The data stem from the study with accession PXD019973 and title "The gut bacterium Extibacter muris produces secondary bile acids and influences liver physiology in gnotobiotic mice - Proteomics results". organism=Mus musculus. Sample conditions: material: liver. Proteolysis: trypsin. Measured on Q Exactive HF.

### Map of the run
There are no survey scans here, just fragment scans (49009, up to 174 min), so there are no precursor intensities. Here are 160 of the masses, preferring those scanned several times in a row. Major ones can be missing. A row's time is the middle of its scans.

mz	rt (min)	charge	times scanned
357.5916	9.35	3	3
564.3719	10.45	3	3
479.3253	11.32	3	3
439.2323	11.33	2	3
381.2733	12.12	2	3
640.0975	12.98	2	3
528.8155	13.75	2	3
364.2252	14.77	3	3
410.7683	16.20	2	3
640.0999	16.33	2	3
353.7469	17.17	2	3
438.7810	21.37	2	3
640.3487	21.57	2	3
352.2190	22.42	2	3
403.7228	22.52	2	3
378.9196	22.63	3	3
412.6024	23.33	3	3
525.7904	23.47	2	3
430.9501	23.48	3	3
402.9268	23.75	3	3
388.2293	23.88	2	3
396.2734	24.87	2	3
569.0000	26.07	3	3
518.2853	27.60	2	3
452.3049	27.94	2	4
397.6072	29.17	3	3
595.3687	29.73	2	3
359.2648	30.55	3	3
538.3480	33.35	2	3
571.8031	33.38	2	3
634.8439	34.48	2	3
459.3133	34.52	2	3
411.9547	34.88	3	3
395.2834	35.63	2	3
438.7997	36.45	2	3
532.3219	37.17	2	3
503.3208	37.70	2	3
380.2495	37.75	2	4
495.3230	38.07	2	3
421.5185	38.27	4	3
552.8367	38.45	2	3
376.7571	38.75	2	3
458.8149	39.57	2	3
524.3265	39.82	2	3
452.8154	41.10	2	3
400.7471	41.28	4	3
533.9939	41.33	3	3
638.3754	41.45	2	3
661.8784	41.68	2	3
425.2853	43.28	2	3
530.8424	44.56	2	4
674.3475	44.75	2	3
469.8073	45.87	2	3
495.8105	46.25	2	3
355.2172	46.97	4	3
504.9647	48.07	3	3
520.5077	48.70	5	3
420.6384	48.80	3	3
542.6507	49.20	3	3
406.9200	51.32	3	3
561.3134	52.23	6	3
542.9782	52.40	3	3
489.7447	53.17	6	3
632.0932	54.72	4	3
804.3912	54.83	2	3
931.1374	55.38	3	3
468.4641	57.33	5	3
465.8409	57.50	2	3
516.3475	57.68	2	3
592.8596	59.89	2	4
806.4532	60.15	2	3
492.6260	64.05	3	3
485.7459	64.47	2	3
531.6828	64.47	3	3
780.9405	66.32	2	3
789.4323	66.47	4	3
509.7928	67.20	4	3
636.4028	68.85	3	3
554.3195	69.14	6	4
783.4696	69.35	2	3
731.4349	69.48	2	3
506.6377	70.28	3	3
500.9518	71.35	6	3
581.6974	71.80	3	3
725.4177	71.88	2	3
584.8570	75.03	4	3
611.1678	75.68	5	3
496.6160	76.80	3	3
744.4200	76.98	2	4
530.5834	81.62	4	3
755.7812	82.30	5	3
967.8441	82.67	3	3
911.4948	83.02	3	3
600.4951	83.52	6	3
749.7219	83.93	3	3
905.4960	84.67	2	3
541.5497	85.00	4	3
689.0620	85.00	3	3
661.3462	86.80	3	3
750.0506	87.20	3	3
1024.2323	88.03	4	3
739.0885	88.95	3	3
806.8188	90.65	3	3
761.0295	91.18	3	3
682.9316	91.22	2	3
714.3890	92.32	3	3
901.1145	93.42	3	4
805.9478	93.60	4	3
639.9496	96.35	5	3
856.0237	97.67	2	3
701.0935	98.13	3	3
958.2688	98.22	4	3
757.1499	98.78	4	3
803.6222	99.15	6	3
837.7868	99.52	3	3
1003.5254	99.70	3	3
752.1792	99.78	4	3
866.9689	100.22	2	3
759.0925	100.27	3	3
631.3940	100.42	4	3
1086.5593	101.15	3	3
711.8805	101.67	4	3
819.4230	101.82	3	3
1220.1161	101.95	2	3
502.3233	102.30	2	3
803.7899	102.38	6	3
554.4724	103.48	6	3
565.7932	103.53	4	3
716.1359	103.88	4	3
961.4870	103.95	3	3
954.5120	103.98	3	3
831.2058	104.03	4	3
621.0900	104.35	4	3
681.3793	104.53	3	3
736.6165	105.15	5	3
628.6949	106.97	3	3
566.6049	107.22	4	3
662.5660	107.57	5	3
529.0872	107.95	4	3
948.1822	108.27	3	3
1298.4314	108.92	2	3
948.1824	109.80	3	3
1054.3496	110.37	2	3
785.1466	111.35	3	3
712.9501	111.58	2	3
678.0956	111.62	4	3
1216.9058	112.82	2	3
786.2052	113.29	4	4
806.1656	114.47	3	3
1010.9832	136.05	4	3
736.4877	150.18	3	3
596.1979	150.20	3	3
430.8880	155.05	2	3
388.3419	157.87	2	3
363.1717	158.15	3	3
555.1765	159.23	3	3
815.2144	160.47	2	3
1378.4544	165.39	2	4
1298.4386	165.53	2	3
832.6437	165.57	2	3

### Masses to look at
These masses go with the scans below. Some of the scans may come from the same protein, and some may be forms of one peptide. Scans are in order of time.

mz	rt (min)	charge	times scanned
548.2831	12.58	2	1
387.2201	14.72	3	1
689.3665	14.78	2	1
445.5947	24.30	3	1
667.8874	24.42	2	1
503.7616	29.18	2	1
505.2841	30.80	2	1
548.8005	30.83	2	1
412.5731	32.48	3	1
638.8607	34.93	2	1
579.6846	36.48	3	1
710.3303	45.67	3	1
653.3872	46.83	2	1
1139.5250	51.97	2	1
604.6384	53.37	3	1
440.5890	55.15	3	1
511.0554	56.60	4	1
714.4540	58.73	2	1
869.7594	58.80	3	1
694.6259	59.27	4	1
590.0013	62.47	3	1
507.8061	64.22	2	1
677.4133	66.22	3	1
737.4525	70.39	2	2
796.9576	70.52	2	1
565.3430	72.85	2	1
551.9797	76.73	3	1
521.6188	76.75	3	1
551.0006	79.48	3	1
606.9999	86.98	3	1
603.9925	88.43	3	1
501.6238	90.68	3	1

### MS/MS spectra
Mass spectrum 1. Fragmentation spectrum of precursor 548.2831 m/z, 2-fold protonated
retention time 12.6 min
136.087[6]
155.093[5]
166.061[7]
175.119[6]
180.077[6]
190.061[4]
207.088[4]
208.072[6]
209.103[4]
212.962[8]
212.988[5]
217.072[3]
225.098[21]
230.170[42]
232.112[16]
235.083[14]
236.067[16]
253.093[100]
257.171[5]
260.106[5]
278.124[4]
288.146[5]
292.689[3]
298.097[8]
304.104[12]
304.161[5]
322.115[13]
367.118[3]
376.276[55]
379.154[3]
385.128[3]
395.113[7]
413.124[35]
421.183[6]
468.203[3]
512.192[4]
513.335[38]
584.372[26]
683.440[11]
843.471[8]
Labelled peaks: internal AH at 209.103, a2 at 225.098, intact tag at 230.170, internal C[+57.0215]V-CO at 232.112, b2-H2O at 235.083, b2 at 253.093, internal C[+57.0215]V at 260.106, internal HC[+57.0215] at 298.097, y1 at 376.276, a3 at 385.128, b3-H2O at 395.113, b3 at 413.124, internal HC[+57.0215]VA at 468.203, b4 at 512.192, y2 at 513.335, y3 at 584.372, y4 at 683.440, y5 at 843.471
Rank 1: DHC[+57.0215]VAHK[+229.1629]
Confidence: very strong, 99%
Next best: -

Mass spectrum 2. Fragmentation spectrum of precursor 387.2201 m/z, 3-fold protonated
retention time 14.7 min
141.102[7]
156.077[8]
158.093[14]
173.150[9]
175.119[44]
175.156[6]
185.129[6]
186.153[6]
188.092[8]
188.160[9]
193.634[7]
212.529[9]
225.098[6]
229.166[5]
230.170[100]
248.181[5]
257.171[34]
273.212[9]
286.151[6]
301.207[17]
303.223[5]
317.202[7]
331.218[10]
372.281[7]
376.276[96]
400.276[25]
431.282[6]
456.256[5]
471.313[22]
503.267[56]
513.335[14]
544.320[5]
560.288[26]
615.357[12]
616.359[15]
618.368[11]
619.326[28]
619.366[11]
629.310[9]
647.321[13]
Labelled peaks: intact tag at 230.170, y2++ at 257.171, a1 at 303.223, b1 at 331.218, y1 at 376.276, b3 at 503.267, y2 at 513.335, b4 at 560.288, a5 at 619.326, b5-H2O at 629.310, b5 at 647.321
Rank 1: [+229.1629]-TGDGSHK[+229.1629]
Confidence: very strong, 98%
Next best: -

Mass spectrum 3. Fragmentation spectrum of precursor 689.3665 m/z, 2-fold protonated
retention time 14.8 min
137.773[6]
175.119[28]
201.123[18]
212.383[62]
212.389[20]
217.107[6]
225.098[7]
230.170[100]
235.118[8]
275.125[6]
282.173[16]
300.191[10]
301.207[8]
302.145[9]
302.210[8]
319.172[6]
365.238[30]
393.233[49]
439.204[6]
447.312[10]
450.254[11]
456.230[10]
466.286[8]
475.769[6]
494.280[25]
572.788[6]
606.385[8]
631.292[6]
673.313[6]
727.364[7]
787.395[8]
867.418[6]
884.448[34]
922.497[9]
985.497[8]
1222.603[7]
Labelled peaks: y1 at 175.119, internal HS at 225.098, intact tag at 230.170, internal PH at 235.118, internal HH at 275.125, y3-NH3 at 302.145, y3 at 319.172, a1 at 365.238, b1 at 393.233, y4-NH3 at 439.204, y4 at 456.230, a2 at 466.286, b2 at 494.280, y6-NH3 at 673.313, y7 at 787.395, y8-NH3 at 867.418, y8 at 884.448, b6 at 922.497, y9 at 985.497
Rank 1: [+229.1629]-YTPPPHHSGR
Confidence: very strong, 99%
Next best: -

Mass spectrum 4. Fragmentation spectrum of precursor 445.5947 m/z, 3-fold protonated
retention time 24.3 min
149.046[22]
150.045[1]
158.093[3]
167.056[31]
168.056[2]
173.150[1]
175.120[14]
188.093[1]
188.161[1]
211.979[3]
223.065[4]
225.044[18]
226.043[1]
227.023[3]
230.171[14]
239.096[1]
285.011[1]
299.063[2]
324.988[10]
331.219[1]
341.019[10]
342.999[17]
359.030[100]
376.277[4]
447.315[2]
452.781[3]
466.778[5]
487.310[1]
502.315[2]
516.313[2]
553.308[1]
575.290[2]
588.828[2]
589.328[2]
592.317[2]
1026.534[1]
Labelled peaks: y1-NH3 at 158.093, y1 at 175.120, intact tag at 230.171, b1 at 331.219, b4++ at 466.778, b5++ at 516.313, b3 at 575.290
Rank 1: [+229.1629]-TDEK[+229.1629]VER
Confidence: strong, 90%
Next best: -

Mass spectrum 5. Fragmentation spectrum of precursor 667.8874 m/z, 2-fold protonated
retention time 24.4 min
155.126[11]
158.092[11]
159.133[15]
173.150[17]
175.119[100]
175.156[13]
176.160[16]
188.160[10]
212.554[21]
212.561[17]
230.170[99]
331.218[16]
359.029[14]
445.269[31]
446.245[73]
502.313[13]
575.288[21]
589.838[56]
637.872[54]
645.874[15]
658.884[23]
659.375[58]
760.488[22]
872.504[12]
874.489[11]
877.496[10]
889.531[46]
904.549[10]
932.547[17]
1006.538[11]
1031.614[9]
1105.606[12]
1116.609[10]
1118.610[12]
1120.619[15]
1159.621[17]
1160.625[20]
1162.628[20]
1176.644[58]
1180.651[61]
Same neutral mass as scan 4, at another charge and at about the same time. The peaks in common include scan 4's b1, b3 and y1.
Labelled peaks: y1-NH3 at 158.092, y1 at 175.119, intact tag at 230.170, b1 at 331.218, y5++ at 445.269, b2 at 446.245, b3 at 575.288, p-H2O++ at 658.884, p-NH3++ at 659.375, y4 at 760.488, y5-NH3 at 872.504, y5 at 889.531, a4 at 904.549, b4 at 932.547, b5 at 1031.614
Rank 1: [+229.1629]-TDEK[+229.1629]VER
Confidence: very strong, 99%
Next best: -

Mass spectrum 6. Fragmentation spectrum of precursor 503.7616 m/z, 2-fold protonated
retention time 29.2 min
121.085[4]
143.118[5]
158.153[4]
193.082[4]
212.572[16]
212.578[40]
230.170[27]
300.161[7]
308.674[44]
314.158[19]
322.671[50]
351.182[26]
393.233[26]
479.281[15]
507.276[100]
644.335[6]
Labelled peaks: y2 at 193.082, intact tag at 230.170, b4++ at 351.182, b1 at 393.233, a2 at 479.281, b2 at 507.276, b3 at 644.335
Rank 1: [+229.1629]-YNHGLSS
Confidence: very strong, 99%
Next best: -

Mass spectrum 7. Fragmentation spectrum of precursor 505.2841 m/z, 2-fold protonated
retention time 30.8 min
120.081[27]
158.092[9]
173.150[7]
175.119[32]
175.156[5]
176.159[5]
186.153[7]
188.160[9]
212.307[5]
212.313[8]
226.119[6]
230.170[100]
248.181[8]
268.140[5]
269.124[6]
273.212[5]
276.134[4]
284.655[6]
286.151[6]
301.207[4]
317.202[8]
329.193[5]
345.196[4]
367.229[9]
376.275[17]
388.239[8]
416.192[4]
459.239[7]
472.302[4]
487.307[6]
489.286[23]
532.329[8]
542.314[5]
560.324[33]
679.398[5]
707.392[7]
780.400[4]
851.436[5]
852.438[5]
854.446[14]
Labelled peaks: immonium F at 120.081, y1-NH3 at 158.092, y1 at 175.119, intact tag at 230.170, y2-NH3 at 286.151, b1 at 317.202, b2 at 388.239, b3 at 489.286, a4 at 532.329, b4-H2O at 542.314, b4 at 560.324, a5 at 679.398, b5 at 707.392
Rank 1: [+229.1629]-SATAFQR
Confidence: very strong, 99%
Next best: -

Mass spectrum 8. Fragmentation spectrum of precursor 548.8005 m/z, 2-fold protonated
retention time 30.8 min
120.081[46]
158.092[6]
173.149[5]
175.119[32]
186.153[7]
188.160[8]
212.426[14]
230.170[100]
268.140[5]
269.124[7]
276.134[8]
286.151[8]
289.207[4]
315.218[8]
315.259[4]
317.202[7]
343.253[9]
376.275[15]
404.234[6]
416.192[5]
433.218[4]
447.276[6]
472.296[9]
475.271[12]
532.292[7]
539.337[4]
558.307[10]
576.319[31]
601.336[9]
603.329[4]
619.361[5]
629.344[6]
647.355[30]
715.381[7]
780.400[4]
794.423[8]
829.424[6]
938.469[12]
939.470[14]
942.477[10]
Against scan 7, the neutral mass is about 87.03 Da heavier. Recurring here: scan 7's b1 and y1. Shifted by that mass: scan 7's b2 to 475.271 (b3 here), b3 to 576.319 (b4 here), b4 to 647.355 (b5 here), b5 to 794.423 (b6 here).
Labelled peaks: immonium F at 120.081, y1-NH3 at 158.092, y1 at 175.119, intact tag at 230.170, internal FQ at 276.134, y2-NH3 at 286.151, a1 at 289.207, b1 at 317.202, b2 at 404.234, y3-NH3 at 433.218, a3 at 447.276, b3 at 475.271, b4-H2O at 558.307, b4 at 576.319, a5 at 619.361, b5-H2O at 629.344, b5 at 647.355, y7 at 780.400, b6 at 794.423
Rank 1: [+229.1629]-SSATAFQR
Confidence: very strong, 99%
Next best: -

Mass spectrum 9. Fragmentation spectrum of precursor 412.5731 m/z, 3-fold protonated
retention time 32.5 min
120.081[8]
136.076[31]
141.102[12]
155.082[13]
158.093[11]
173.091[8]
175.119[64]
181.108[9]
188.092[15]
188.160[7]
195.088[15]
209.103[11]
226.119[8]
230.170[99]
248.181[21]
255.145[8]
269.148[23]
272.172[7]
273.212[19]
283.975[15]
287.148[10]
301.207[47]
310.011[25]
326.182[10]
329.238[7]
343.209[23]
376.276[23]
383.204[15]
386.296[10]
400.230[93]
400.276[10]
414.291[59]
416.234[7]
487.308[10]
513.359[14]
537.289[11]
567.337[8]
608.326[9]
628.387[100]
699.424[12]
Labelled peaks: internal GP at 155.082, y1-NH3 at 158.093, y1 at 175.119, internal AH-CO at 181.108, internal HG at 195.088, internal AH at 209.103, internal GPA at 226.119, intact tag at 230.170, y5++ at 269.148, a1 at 273.212, b1 at 301.207, y3-NH3 at 326.182, y3 at 343.209, y4-NH3 at 383.204, a2 at 386.296, y4 at 400.230, b2 at 414.291, b3 at 513.359, y5 at 537.289, y6 at 608.326, b4 at 628.387, b5 at 699.424
Rank 1: [+229.1629]-ALVDAHGPAR
Confidence: very strong, 98%
Next best: -

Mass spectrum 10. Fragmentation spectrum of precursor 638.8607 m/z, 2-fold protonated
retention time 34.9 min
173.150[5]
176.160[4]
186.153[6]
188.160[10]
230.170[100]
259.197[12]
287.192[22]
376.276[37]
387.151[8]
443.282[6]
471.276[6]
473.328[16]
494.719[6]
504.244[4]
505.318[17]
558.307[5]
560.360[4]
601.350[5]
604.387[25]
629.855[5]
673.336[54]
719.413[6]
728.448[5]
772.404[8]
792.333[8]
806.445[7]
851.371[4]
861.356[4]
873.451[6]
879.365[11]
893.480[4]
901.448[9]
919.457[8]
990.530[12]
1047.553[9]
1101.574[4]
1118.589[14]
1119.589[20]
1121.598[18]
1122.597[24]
Labelled peaks: intact tag at 230.170, a1 at 259.197, b1 at 287.192, y1 at 376.276, internal PSSD at 387.151, a3 at 443.282, b3 at 471.276, y2 at 505.318, b4 at 558.307, y3 at 604.387, p-H2O++ at 629.855, b5 at 673.336, y4 at 719.413, b6 at 772.404, y5 at 806.445, a7 at 873.451, y6 at 893.480, b7 at 901.448, y7 at 990.530
Rank 1: [+229.1629]-GPSSDVEK[+229.1629]
Confidence: very strong, 99%
Next best: -

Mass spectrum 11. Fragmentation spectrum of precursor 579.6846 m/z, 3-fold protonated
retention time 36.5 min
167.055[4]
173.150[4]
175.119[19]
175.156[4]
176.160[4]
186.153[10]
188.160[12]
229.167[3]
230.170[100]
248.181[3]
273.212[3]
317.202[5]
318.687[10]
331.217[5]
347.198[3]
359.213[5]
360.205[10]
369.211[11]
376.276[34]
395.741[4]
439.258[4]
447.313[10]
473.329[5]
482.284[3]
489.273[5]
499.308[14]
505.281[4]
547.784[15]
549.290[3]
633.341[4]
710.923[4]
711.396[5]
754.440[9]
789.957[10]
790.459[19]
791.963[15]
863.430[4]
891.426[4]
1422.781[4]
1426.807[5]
Labelled peaks: intact tag at 230.170, b1 at 317.202, y1 at 376.276, b3 at 505.281, b4 at 633.341, y8++ at 710.923, a6 at 863.430, b6 at 891.426
Rank 1: [+229.1629]-SSTQEEIK[+229.1629]K[+229.1629]
Confidence: moderate, 80%
Next best: -

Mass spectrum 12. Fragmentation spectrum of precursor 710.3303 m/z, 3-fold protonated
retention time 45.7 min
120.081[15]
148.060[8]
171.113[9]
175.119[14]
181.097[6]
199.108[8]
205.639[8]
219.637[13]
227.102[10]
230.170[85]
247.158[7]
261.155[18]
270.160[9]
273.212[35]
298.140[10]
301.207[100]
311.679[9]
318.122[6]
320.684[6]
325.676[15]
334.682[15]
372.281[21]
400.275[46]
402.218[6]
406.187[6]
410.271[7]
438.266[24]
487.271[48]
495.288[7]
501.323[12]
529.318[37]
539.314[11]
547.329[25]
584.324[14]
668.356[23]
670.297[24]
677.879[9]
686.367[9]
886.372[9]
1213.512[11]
Labelled peaks: immonium F at 120.081, internal TP-CO at 171.113, y1 at 175.119, internal TP-H2O at 181.097, internal TP at 199.108, b2++ at 219.637, intact tag at 230.170, b3-H2O++ at 261.155, b3++ at 270.160, a1 at 273.212, b1 at 301.207, y2-NH3 at 318.122, b4-H2O++ at 325.676, b4++ at 334.682, y3 at 406.187, a2 at 410.271, b2 at 438.266, b3 at 539.314, b4 at 668.356, y5 at 670.297, y7 at 886.372, y10 at 1213.512
Rank 1: [+229.1629]-AHTEFTPTETDTYAC[+57.0215]R
Confidence: very strong, 99%
Next best: -

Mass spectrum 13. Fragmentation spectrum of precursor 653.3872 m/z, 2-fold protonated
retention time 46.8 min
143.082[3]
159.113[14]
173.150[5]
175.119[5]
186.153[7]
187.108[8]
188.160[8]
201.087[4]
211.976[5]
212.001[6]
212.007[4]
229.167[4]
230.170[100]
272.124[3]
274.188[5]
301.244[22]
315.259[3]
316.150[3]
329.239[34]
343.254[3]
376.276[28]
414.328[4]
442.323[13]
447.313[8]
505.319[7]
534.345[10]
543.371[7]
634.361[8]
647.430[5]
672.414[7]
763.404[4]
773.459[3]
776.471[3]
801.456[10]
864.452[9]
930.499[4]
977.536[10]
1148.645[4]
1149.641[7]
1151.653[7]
Labelled peaks: intact tag at 230.170, a1 at 301.244, b1 at 329.239, y1 at 376.276, a2 at 414.328, b2 at 442.323, y2 at 505.319, b3 at 543.371, y3 at 634.361, b4 at 672.414, y4 at 763.404, a5 at 773.459, b5 at 801.456, y5 at 864.452, b6 at 930.499, y6 at 977.536
Rank 1: [+229.1629]-VITEEEK[+229.1629]
Confidence: very strong, 98%
Next best: -

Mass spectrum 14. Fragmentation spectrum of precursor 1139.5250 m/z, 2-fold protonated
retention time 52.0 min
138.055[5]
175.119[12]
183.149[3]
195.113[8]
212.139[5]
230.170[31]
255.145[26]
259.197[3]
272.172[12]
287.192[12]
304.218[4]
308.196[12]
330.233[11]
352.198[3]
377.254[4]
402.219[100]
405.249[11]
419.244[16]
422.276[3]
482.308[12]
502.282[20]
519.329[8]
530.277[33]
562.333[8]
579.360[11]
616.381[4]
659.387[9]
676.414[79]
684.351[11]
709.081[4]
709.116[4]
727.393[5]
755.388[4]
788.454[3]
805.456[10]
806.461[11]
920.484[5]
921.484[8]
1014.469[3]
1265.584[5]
Labelled peaks: y1 at 175.119, internal PP at 195.113, intact tag at 230.170, y2-NH3 at 255.145, a1 at 259.197, y2 at 272.172, b1 at 287.192, internal PPL at 308.196, b2 at 402.219, internal PPPL at 405.249, y4 at 482.308, a3 at 502.282, b3 at 530.277, y5-NH3 at 562.333, y5 at 579.360, y6-NH3 at 659.387, y6 at 676.414, b5 at 684.351, a6 at 727.393, b6 at 755.388, y7 at 805.456, y8 at 920.484, b9 at 1014.469
Rank 1: [+229.1629]-GDQPGASGDNDDDEPPPLPR
Confidence: very strong, 99%
Next best: -

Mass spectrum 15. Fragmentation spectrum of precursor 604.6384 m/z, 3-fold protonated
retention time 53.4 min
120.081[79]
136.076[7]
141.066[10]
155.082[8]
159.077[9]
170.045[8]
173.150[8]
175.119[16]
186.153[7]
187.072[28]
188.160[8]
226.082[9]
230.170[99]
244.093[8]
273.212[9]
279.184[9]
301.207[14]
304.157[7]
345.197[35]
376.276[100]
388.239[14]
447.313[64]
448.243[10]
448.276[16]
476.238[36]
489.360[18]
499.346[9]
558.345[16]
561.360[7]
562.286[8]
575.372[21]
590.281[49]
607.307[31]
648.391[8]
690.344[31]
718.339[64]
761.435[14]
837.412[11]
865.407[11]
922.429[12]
Labelled peaks: immonium F at 120.081, internal GE-CO at 159.077, internal GE at 187.072, internal GEG-H2O at 226.082, intact tag at 230.170, internal GEG at 244.093, b1 at 345.197, y1 at 376.276, y2 at 447.313, a2 at 448.243, b2 at 476.238, y3-NH3 at 558.345, a3 at 562.286, y3 at 575.372, b3 at 590.281, a4 at 690.344, b4 at 718.339, y5 at 761.435, a5 at 837.412, b5 at 865.407, b6 at 922.429
Rank 1: [+229.1629]-DMNQFGEGEQAK[+229.1629]
Confidence: very strong, 99%
Next best: -

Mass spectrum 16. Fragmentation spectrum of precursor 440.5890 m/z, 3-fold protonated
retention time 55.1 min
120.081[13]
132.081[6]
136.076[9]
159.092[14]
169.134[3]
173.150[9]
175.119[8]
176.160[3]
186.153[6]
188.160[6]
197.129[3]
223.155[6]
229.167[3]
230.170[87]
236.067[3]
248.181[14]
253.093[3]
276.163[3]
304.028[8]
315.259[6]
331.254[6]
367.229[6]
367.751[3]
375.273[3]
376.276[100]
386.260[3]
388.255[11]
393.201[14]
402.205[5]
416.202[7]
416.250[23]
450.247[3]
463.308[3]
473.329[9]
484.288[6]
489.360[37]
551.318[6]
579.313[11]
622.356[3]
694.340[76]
Labelled peaks: immonium F at 120.081, intact tag at 230.170, internal DH at 253.093, y1 at 376.276, b5++ at 416.202, y2 at 489.360, a3 at 551.318, b3 at 579.313, b4 at 694.340
Rank 1: [+229.1629]-AFMDHLK[+229.1629]
Confidence: strong, 90%
Next best: -

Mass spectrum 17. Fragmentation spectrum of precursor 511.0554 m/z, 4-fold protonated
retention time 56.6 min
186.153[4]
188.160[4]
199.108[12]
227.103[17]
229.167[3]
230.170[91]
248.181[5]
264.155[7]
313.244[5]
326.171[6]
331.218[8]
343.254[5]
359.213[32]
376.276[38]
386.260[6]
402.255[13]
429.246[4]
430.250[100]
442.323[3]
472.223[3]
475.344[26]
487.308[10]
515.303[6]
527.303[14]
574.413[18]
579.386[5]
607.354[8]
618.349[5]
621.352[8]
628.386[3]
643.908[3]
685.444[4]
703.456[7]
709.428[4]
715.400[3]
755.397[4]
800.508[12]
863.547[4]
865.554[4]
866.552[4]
Labelled peaks: internal PE-CO at 199.108, internal PE at 227.103, intact tag at 230.170, internal PEV at 326.171, a1 at 331.218, b1 at 359.213, y1 at 376.276, a2 at 402.255, b2 at 430.250, y2 at 475.344, internal EK[+229.1629] at 487.308, b3 at 527.303, y3 at 574.413, y6++ at 579.386, internal MEK[+229.1629] at 618.349, b7++ at 621.352, y7++ at 643.908, y4-H2O at 685.444, y4 at 703.456, y8++ at 709.428, internal PMEK[+229.1629] at 715.400, b5 at 755.397, y5 at 800.508
Rank 1: [+229.1629]-EAPPMEK[+229.1629]PEVVK[+229.1629]
Confidence: very strong, 99%
Next best: -

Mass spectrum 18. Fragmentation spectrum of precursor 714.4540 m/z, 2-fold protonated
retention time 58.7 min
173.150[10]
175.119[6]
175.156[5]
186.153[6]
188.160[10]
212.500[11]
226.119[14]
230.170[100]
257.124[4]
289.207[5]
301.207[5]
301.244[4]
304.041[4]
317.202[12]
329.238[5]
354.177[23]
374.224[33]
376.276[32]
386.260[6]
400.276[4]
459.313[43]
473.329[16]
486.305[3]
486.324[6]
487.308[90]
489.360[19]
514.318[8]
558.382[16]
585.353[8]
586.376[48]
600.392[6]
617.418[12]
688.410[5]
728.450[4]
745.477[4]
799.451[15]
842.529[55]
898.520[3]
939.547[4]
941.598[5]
Labelled peaks: internal PQ at 226.119, intact tag at 230.170, internal QQ at 257.124, a1 at 289.207, b1 at 317.202, internal PQQ at 354.177, b2 at 374.224, y1 at 376.276, a3 at 459.313, b3 at 487.308, y2 at 489.360, a4 at 558.382, b4 at 586.376, y3-NH3 at 600.392, y3 at 617.418, y4-NH3 at 728.450, y4 at 745.477, y5 at 842.529, b7 at 939.547, y6 at 941.598
Rank 1: [+229.1629]-SGLVPQQIK[+229.1629]
Confidence: very strong, 99%
Next best: -

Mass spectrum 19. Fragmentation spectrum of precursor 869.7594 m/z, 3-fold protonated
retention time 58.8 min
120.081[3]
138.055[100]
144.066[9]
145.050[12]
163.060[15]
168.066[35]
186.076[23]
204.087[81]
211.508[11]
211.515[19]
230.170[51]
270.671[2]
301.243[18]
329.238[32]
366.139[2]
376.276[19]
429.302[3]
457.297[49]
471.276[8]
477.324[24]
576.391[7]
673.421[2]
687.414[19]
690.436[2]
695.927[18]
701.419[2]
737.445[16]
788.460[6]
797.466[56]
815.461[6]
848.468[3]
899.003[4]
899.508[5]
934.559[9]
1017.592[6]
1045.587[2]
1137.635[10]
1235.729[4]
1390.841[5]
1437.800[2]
Labelled peaks: immonium F at 120.081, oxonium HexNAc fragment at 138.055, oxonium HexNAc fragment at 144.066, oxonium HexNAc-2H2O at 168.066, oxonium HexNAc-H2O at 186.076, oxonium HexNAc at 204.087, intact tag at 230.170, a1 at 301.243, b1 at 329.238, oxonium HexHexNAc at 366.139, y1 at 376.276, a2 at 429.302, b2 at 457.297, y2 at 477.324, y3 at 576.391, a4 at 673.421, y4 at 690.436, Y0++ at 695.927, b4 at 701.419, b5 at 815.461, Y2++ at 899.003, Y2++ isotope at 899.508, y6 at 934.559, y7-NH3 at 1045.587, Y0 at 1390.841
Rank 1: [+229.1629]-VQPFN[+1216.4229]VTK[+229.1629]
Confidence: strong, 90%
Next best: -

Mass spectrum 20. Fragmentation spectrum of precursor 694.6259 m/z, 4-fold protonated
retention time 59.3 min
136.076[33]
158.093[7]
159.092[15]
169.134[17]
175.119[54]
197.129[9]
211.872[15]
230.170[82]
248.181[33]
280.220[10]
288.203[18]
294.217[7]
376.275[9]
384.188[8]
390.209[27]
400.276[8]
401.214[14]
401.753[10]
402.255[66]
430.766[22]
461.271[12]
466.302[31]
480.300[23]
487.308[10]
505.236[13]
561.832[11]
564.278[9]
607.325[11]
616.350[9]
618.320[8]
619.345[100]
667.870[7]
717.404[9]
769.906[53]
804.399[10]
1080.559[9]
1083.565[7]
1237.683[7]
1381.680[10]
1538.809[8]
Labelled peaks: immonium Y at 136.076, y1-NH3 at 158.093, internal PV-CO at 169.134, y1 at 175.119, internal PV at 197.129, intact tag at 230.170, b1++ at 294.217, y3-NH3 at 384.188, y3 at 401.214, b3++ at 402.255, b4++ at 430.766, y5++ at 461.271, b5++ at 480.300, internal EK[+229.1629] at 487.308, b6++ at 561.832, y4 at 564.278, y7++ at 607.325, b7++ at 619.345, b8++ at 667.870, b9++ at 717.404, y10++ at 769.906, b7 at 1237.683, y10 at 1538.809
Rank 1: [+229.1629]-K[+229.1629]TDGVYDPVEYEK[+229.1629]YPER
Confidence: very strong, 99%
Next best: -

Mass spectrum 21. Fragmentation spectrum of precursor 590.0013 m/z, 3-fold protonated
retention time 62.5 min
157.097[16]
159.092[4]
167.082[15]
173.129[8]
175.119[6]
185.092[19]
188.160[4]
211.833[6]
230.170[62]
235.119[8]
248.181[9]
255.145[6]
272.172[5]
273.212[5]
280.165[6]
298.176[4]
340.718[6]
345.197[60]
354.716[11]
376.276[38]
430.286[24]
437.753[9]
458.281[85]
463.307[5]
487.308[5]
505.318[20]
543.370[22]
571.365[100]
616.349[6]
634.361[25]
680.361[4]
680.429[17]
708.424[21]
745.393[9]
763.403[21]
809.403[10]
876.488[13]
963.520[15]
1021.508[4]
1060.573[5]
Labelled peaks: internal PS-CO at 157.097, internal PS-H2O at 167.082, internal PS at 185.092, intact tag at 230.170, internal HP at 235.119, internal PSL-H2O at 280.165, internal PSL at 298.176, b1 at 345.197, b4++ at 354.716, y1 at 376.276, a2 at 430.286, b6-H2O++ at 437.753, b2 at 458.281, y2-H2O at 487.308, y2 at 505.318, a3 at 543.370, b3 at 571.365, y3-H2O at 616.349, y3 at 634.361, a4 at 680.429, b4 at 708.424, y4-H2O at 745.393, y4 at 763.403, y5 at 876.488, y6 at 963.520, y7 at 1060.573
Rank 1: [+229.1629]-DLLHPSLEEEK[+229.1629]
Confidence: very strong, 99%
Next best: -

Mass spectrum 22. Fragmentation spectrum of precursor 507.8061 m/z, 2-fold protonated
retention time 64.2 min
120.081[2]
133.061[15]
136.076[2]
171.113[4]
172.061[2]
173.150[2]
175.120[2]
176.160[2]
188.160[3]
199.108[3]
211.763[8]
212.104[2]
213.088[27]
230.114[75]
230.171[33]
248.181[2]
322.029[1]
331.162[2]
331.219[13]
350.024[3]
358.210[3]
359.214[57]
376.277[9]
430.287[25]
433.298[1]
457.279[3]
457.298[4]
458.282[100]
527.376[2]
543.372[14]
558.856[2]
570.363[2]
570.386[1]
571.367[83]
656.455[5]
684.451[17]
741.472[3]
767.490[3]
Labelled peaks: y1 at 133.061, internal TP-CO at 171.113, internal TP at 199.108, y2-H2O at 212.104, y2-NH3 at 213.088, y2 at 230.114, intact tag at 230.171, y3 at 331.162, a1 at 331.219, b1 at 359.214, a2 at 430.287, b2 at 458.282, a3 at 543.372, b3 at 571.367, a4 at 656.455, b4 at 684.451, b5-H2O at 767.490
Rank 1: [+229.1629]-EVIITPN
Confidence: very strong, 99%
Next best: -

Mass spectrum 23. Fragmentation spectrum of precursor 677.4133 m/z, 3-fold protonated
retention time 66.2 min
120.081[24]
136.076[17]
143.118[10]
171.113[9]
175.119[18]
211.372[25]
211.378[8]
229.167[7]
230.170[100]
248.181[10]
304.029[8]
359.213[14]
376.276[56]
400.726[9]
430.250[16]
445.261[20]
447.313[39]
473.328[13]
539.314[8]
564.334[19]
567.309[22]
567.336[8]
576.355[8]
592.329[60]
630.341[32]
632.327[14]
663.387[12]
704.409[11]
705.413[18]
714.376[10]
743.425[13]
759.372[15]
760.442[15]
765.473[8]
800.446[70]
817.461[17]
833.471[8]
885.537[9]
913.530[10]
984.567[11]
Labelled peaks: immonium F at 120.081, intact tag at 230.170, b1 at 359.213, y1 at 376.276, b2 at 430.250, a3 at 539.314, b3 at 567.309, b4 at 714.376
Rank 1: [+229.1629]-EAHFLVEELK[+229.1629]K[+229.1629]
Confidence: very strong, 99%
Next best: -

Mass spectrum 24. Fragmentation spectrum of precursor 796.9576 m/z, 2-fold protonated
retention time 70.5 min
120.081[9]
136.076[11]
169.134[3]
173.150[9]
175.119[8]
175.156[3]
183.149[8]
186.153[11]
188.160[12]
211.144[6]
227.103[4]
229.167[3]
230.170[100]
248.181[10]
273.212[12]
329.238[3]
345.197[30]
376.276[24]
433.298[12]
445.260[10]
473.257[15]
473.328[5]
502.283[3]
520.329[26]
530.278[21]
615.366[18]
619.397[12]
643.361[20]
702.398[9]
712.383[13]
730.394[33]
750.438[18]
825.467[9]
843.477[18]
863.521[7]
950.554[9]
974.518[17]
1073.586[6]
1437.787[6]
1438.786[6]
Labelled peaks: intact tag at 230.170, b1 at 345.197, y1 at 376.276, y2 at 433.298, a2 at 445.260, b2 at 473.257, a3 at 502.283, y3 at 520.329, b3 at 530.278, a4 at 615.366, y4 at 619.397, b4 at 643.361, a5 at 702.398, b5-H2O at 712.383, b5 at 730.394, y5 at 750.438, b6-H2O at 825.467, b6 at 843.477, y6 at 863.521, y7 at 950.554, b7 at 974.518, b8 at 1073.586
Rank 1: [+229.1629]-DQGLSIMVSGK[+229.1629]
Confidence: very strong, 99%
Next best: -

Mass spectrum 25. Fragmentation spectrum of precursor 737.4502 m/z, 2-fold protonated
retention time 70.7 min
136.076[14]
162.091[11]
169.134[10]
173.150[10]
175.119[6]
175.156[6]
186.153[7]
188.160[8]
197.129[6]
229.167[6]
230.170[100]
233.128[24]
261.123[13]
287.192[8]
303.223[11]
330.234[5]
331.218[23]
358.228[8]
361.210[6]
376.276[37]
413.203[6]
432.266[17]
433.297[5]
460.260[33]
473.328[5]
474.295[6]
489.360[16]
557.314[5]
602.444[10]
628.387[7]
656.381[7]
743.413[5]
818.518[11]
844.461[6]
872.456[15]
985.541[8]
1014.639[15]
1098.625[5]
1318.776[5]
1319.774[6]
Labelled peaks: intact tag at 230.170, a1 at 303.223, b1 at 331.218, y1 at 376.276, a2 at 432.266, b2 at 460.260, y2 at 489.360, b3 at 557.314, a4 at 628.387, b4 at 656.381, y5 at 818.518, b7 at 985.541, y7 at 1014.639, b8 at 1098.625
Rank 1: [+229.1629]-TEPVETVLK[+229.1629]
Confidence: very strong, 99%
Next best: -

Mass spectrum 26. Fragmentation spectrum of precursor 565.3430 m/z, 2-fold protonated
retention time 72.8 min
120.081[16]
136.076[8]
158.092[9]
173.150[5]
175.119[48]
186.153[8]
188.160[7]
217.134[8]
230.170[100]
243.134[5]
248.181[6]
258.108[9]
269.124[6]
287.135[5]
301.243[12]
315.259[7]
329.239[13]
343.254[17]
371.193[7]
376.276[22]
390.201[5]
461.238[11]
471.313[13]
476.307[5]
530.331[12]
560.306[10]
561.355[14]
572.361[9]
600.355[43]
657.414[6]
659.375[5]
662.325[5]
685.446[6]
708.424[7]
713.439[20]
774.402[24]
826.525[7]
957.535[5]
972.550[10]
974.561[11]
Labelled peaks: y1-NH3 at 158.092, y1 at 175.119, intact tag at 230.170, y2-NH3 at 287.135, a1 at 315.259, b1 at 343.254, internal QEL at 371.193, b2 at 471.313, y4 at 530.331, a3 at 572.361, b3 at 600.355, y5 at 659.375, a4 at 685.446, b4 at 713.439, b5 at 826.525
Rank 1: [+229.1629]-LQELLER
Confidence: weak, 50%
Next best: [+229.1629]-LQEILER, weak, 50%

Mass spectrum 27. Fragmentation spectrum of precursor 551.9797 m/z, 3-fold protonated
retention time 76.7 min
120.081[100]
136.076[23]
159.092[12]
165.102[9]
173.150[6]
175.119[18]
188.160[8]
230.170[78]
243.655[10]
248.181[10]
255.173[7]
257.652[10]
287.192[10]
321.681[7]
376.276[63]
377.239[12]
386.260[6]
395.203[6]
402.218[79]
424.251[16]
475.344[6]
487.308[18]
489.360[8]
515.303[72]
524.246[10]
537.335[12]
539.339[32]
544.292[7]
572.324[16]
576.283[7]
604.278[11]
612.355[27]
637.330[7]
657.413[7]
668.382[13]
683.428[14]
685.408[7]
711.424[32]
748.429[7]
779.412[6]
Labelled peaks: immonium F at 120.081, immonium Y at 136.076, intact tag at 230.170, b1 at 287.192, y1 at 376.276, b2 at 402.218, a3 at 487.308, b3 at 515.303, y2 at 539.339, b4 at 612.355, y3 at 668.382, a5 at 683.428, b5 at 711.424, y4-NH3 at 779.412
Rank 1: [+229.1629]-GDIPVFQEYK[+229.1629]
Confidence: very strong, 99%
Next best: -
Probable co-eluting peptide: [+229.1629]-DDGSWEVIEGYR [z=3] - y1 at 175.119, y3 at 395.203, y4 at 524.246, b4 at 604.278, y5 at 637.330

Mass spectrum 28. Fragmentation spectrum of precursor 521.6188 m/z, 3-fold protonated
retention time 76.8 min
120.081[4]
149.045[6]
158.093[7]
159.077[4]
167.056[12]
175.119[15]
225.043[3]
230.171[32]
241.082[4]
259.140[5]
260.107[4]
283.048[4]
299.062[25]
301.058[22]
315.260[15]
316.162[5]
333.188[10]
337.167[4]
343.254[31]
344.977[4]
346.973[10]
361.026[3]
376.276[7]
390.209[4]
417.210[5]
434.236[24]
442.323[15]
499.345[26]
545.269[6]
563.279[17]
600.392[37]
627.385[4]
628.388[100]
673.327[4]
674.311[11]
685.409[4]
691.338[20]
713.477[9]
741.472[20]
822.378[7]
Labelled peaks: y1-NH3 at 158.093, internal TG at 159.077, y1 at 175.119, intact tag at 230.171, y2-NH3 at 259.140, internal MQ at 260.107, a1 at 315.260, y3-NH3 at 316.162, y3 at 333.188, y6-H2O++ at 337.167, b1 at 343.254, y4-NH3 at 417.210, y4 at 434.236, b2 at 442.323, b3 at 499.345, y5-H2O at 545.269, y5 at 563.279, a4 at 600.392, b4 at 628.388, y6-H2O at 673.327, y6-NH3 at 674.311, y6 at 691.338, a5 at 713.477, b5 at 741.472, y7 at 822.378
Rank 1: [+229.1629]-LVGEIMQETGTR
Confidence: very strong, 99%
Next best: -

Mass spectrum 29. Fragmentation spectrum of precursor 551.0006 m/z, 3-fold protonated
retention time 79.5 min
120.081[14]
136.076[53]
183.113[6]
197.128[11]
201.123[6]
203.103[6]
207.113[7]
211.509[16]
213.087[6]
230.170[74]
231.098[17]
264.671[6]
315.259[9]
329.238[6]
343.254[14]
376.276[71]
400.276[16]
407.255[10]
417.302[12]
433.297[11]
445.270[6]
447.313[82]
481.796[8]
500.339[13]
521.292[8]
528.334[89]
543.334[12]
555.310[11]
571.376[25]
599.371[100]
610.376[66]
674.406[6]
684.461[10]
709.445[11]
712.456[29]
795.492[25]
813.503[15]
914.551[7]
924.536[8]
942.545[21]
Labelled peaks: immonium Y at 136.076, internal TE-CO at 203.103, internal TE-H2O at 213.087, intact tag at 230.170, internal TE at 231.098, a1 at 315.259, b1 at 343.254, y1 at 376.276, b2 at 400.276, y2 at 447.313, a3 at 500.339, b3 at 528.334, a4 at 571.376, b4 at 599.371, y3 at 610.376, a5 at 684.461, y4 at 709.445, b5 at 712.456, b6-H2O at 795.492, b6 at 813.503, a7 at 914.551, b7-H2O at 924.536, b7 at 942.545
Rank 1: [+229.1629]-LGQALTEVYAK[+229.1629]
Confidence: very strong, 99%
Next best: -

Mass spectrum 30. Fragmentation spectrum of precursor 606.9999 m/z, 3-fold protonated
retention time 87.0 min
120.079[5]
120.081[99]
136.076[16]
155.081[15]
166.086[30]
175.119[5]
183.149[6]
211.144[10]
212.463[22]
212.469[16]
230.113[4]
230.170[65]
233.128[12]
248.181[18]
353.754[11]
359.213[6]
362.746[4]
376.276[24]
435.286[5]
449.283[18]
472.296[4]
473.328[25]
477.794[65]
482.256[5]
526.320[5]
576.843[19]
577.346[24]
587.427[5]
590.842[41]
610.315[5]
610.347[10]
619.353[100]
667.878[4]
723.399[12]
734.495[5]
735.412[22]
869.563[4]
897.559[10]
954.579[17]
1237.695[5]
Labelled peaks: immonium F at 120.081, immonium Y at 136.076, internal GP at 155.081, y1 at 166.086, intact tag at 230.170, b3++ at 449.283, b4++ at 477.794, b5++ at 526.320, b1 at 587.427, b6++ at 590.842, b7-H2O++ at 610.347, b7++ at 619.353, b8++ at 667.878, b2 at 734.495, a3 at 869.563, b3 at 897.559, b4 at 954.579, b7 at 1237.695
Rank 1: [+229.1629]-K[+229.1629]FYGPEGPYGVF
Confidence: very strong, 99%
Next best: -

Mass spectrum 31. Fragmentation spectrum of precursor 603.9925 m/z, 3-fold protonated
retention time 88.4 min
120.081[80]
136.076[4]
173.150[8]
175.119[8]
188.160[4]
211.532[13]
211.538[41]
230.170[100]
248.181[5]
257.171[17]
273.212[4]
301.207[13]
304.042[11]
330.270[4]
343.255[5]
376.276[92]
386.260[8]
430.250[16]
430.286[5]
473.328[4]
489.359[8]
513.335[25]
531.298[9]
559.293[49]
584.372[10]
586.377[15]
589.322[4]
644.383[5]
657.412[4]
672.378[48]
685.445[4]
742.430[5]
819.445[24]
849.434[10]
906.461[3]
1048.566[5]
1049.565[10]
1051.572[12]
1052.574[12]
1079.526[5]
Labelled peaks: immonium F at 120.081, intact tag at 230.170, y2++ at 257.171, a1 at 273.212, b1 at 301.207, y1 at 376.276, b2 at 430.250, y2 at 513.335, a3 at 531.298, b3 at 559.293, y3 at 584.372, a4 at 644.383, b4 at 672.378, b5 at 819.445, b7 at 1079.526
Rank 1: [+229.1629]-AEELFMEFAHK[+229.1629]
Confidence: very strong, 99%
Next best: -

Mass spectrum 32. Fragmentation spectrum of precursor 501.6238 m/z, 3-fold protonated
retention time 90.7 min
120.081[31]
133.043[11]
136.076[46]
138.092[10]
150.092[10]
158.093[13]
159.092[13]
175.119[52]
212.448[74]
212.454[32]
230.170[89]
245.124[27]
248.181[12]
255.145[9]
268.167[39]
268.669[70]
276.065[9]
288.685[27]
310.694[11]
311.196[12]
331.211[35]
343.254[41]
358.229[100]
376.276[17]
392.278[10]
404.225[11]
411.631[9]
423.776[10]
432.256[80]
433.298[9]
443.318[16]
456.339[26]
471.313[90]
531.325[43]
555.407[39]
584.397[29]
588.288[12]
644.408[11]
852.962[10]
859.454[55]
Labelled peaks: immonium C(cam) at 133.043, y1-NH3 at 158.093, y1 at 175.119, intact tag at 230.170, y2-NH3 at 245.124, internal C[+57.0215]D at 276.065, b1 at 358.229, y4 at 432.256, a2 at 443.318, b2 at 471.313, y5 at 531.325, b3 at 584.397, y6 at 644.408, b5 at 859.454
Rank 1: [+229.1629]-QLLC[+57.0215]DLVGISR
Confidence: very strong, 99%
Next best: -

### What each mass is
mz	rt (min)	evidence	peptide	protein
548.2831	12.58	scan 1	DHC[+57.0215]VAHK[+229.1629]	Uqcrh
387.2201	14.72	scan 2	[+229.1629]-TGDGSHK[+229.1629]	Scd1 (or a close relative)
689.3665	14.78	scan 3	[+229.1629]-YTPPPHHSGR	Ndufs5
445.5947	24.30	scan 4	[+229.1629]-TDEK[+229.1629]VER	Mgst1
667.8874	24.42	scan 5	[+229.1629]-TDEK[+229.1629]VER	Mgst1
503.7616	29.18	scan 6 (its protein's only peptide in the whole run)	[+229.1629]-YNHGLSS	Chchd10 (rests on one peptide)
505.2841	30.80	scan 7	[+229.1629]-SATAFQR	Mgst1
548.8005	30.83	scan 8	[+229.1629]-SSATAFQR	Mgst1
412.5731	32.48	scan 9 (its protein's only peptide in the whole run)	[+229.1629]-ALVDAHGPAR	Prodh2 (rests on one peptide)
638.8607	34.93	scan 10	[+229.1629]-GPSSDVEK[+229.1629]	Hdlbp
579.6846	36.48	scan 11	[+229.1629]-SSTQEEIK[+229.1629]K[+229.1629] (uncertain)	Cfl2, if the peptide is right
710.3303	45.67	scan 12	[+229.1629]-AHTEFTPTETDTYAC[+57.0215]R	B2m
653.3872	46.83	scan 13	[+229.1629]-VITEEEK[+229.1629]	Rpl13 (or a close relative)
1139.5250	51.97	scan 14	[+229.1629]-GDQPGASGDNDDDEPPPLPR	Pgrmc1
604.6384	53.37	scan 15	[+229.1629]-DMNQFGEGEQAK[+229.1629]	Hdlbp
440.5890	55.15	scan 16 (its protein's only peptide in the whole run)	[+229.1629]-AFMDHLK[+229.1629]	Srcin1 (or a close relative) (rests on one peptide)
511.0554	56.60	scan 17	[+229.1629]-EAPPMEK[+229.1629]PEVVK[+229.1629]	Rps15
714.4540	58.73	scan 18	[+229.1629]-SGLVPQQIK[+229.1629]	Hdlbp
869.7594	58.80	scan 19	[+229.1629]-VQPFN[+1216.4229]VTK[+229.1629]	Lamp2
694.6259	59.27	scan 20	[+229.1629]-K[+229.1629]TDGVYDPVEYEK[+229.1629]YPER	Aass
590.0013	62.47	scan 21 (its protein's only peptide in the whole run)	[+229.1629]-DLLHPSLEEEK[+229.1629]	Rps27l (rests on one peptide)
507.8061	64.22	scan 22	[+229.1629]-EVIITPN	Gorasp2
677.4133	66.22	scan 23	[+229.1629]-EAHFLVEELK[+229.1629]K[+229.1629]	Cyp2e1
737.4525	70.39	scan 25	[+229.1629]-TEPVETVLK[+229.1629]	Ptgr3
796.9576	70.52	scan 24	[+229.1629]-DQGLSIMVSGK[+229.1629]	Hdlbp
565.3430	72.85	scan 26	[+229.1629]-LQELLER (I or L uncertain)	Hdlbp (or a close relative)
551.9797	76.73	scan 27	[+229.1629]-GDIPVFQEYK[+229.1629]	Cyp2e1
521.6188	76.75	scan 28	[+229.1629]-LVGEIMQETGTR	Hdlbp
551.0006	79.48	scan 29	[+229.1629]-LGQALTEVYAK[+229.1629]	Hdlbp
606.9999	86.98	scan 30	[+229.1629]-K[+229.1629]FYGPEGPYGVF	Pgrmc1
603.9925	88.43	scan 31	[+229.1629]-AEELFMEFAHK[+229.1629]	Spta1
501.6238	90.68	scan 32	[+229.1629]-QLLC[+57.0215]DLVGISR	Aass

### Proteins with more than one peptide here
- Scans 4, 5, 7 and 8: 3 peptides of Microsomal glutathione S-transferase 1 (Mgst1, Q91VS7). These scans cover residues 31-38 and 65-71 of its 155 residues.
- Scans 10, 15, 18, 24, 26, 28 and 29: 7 peptides of Vigilin (Hdlbp, Q8VDJ3). These scans cover residues 17-25, 91-102, 122-132, 244-255, 318-324, 350-360 and 704-711 of its 1268 residues. 1 of the peptides could also come from a close relative.
- Scans 14 and 30: 2 peptides of Membrane-associated progesterone receptor component 1 (Pgrmc1, O55022). These scans cover residues 48-67 and 105-116 of its 195 residues.
- Scans 20 and 32: 2 peptides of Alpha-aminoadipic semialdehyde synthase, mitochondrial (Aass, Q99K67). These scans cover residues 274-290 and 762-772 of its 926 residues.
- Scans 23 and 27: 2 peptides of Cytochrome P450 2E1 (Cyp2e1, Q05421). These scans cover residues 101-110 and 150-160 of its 493 residues.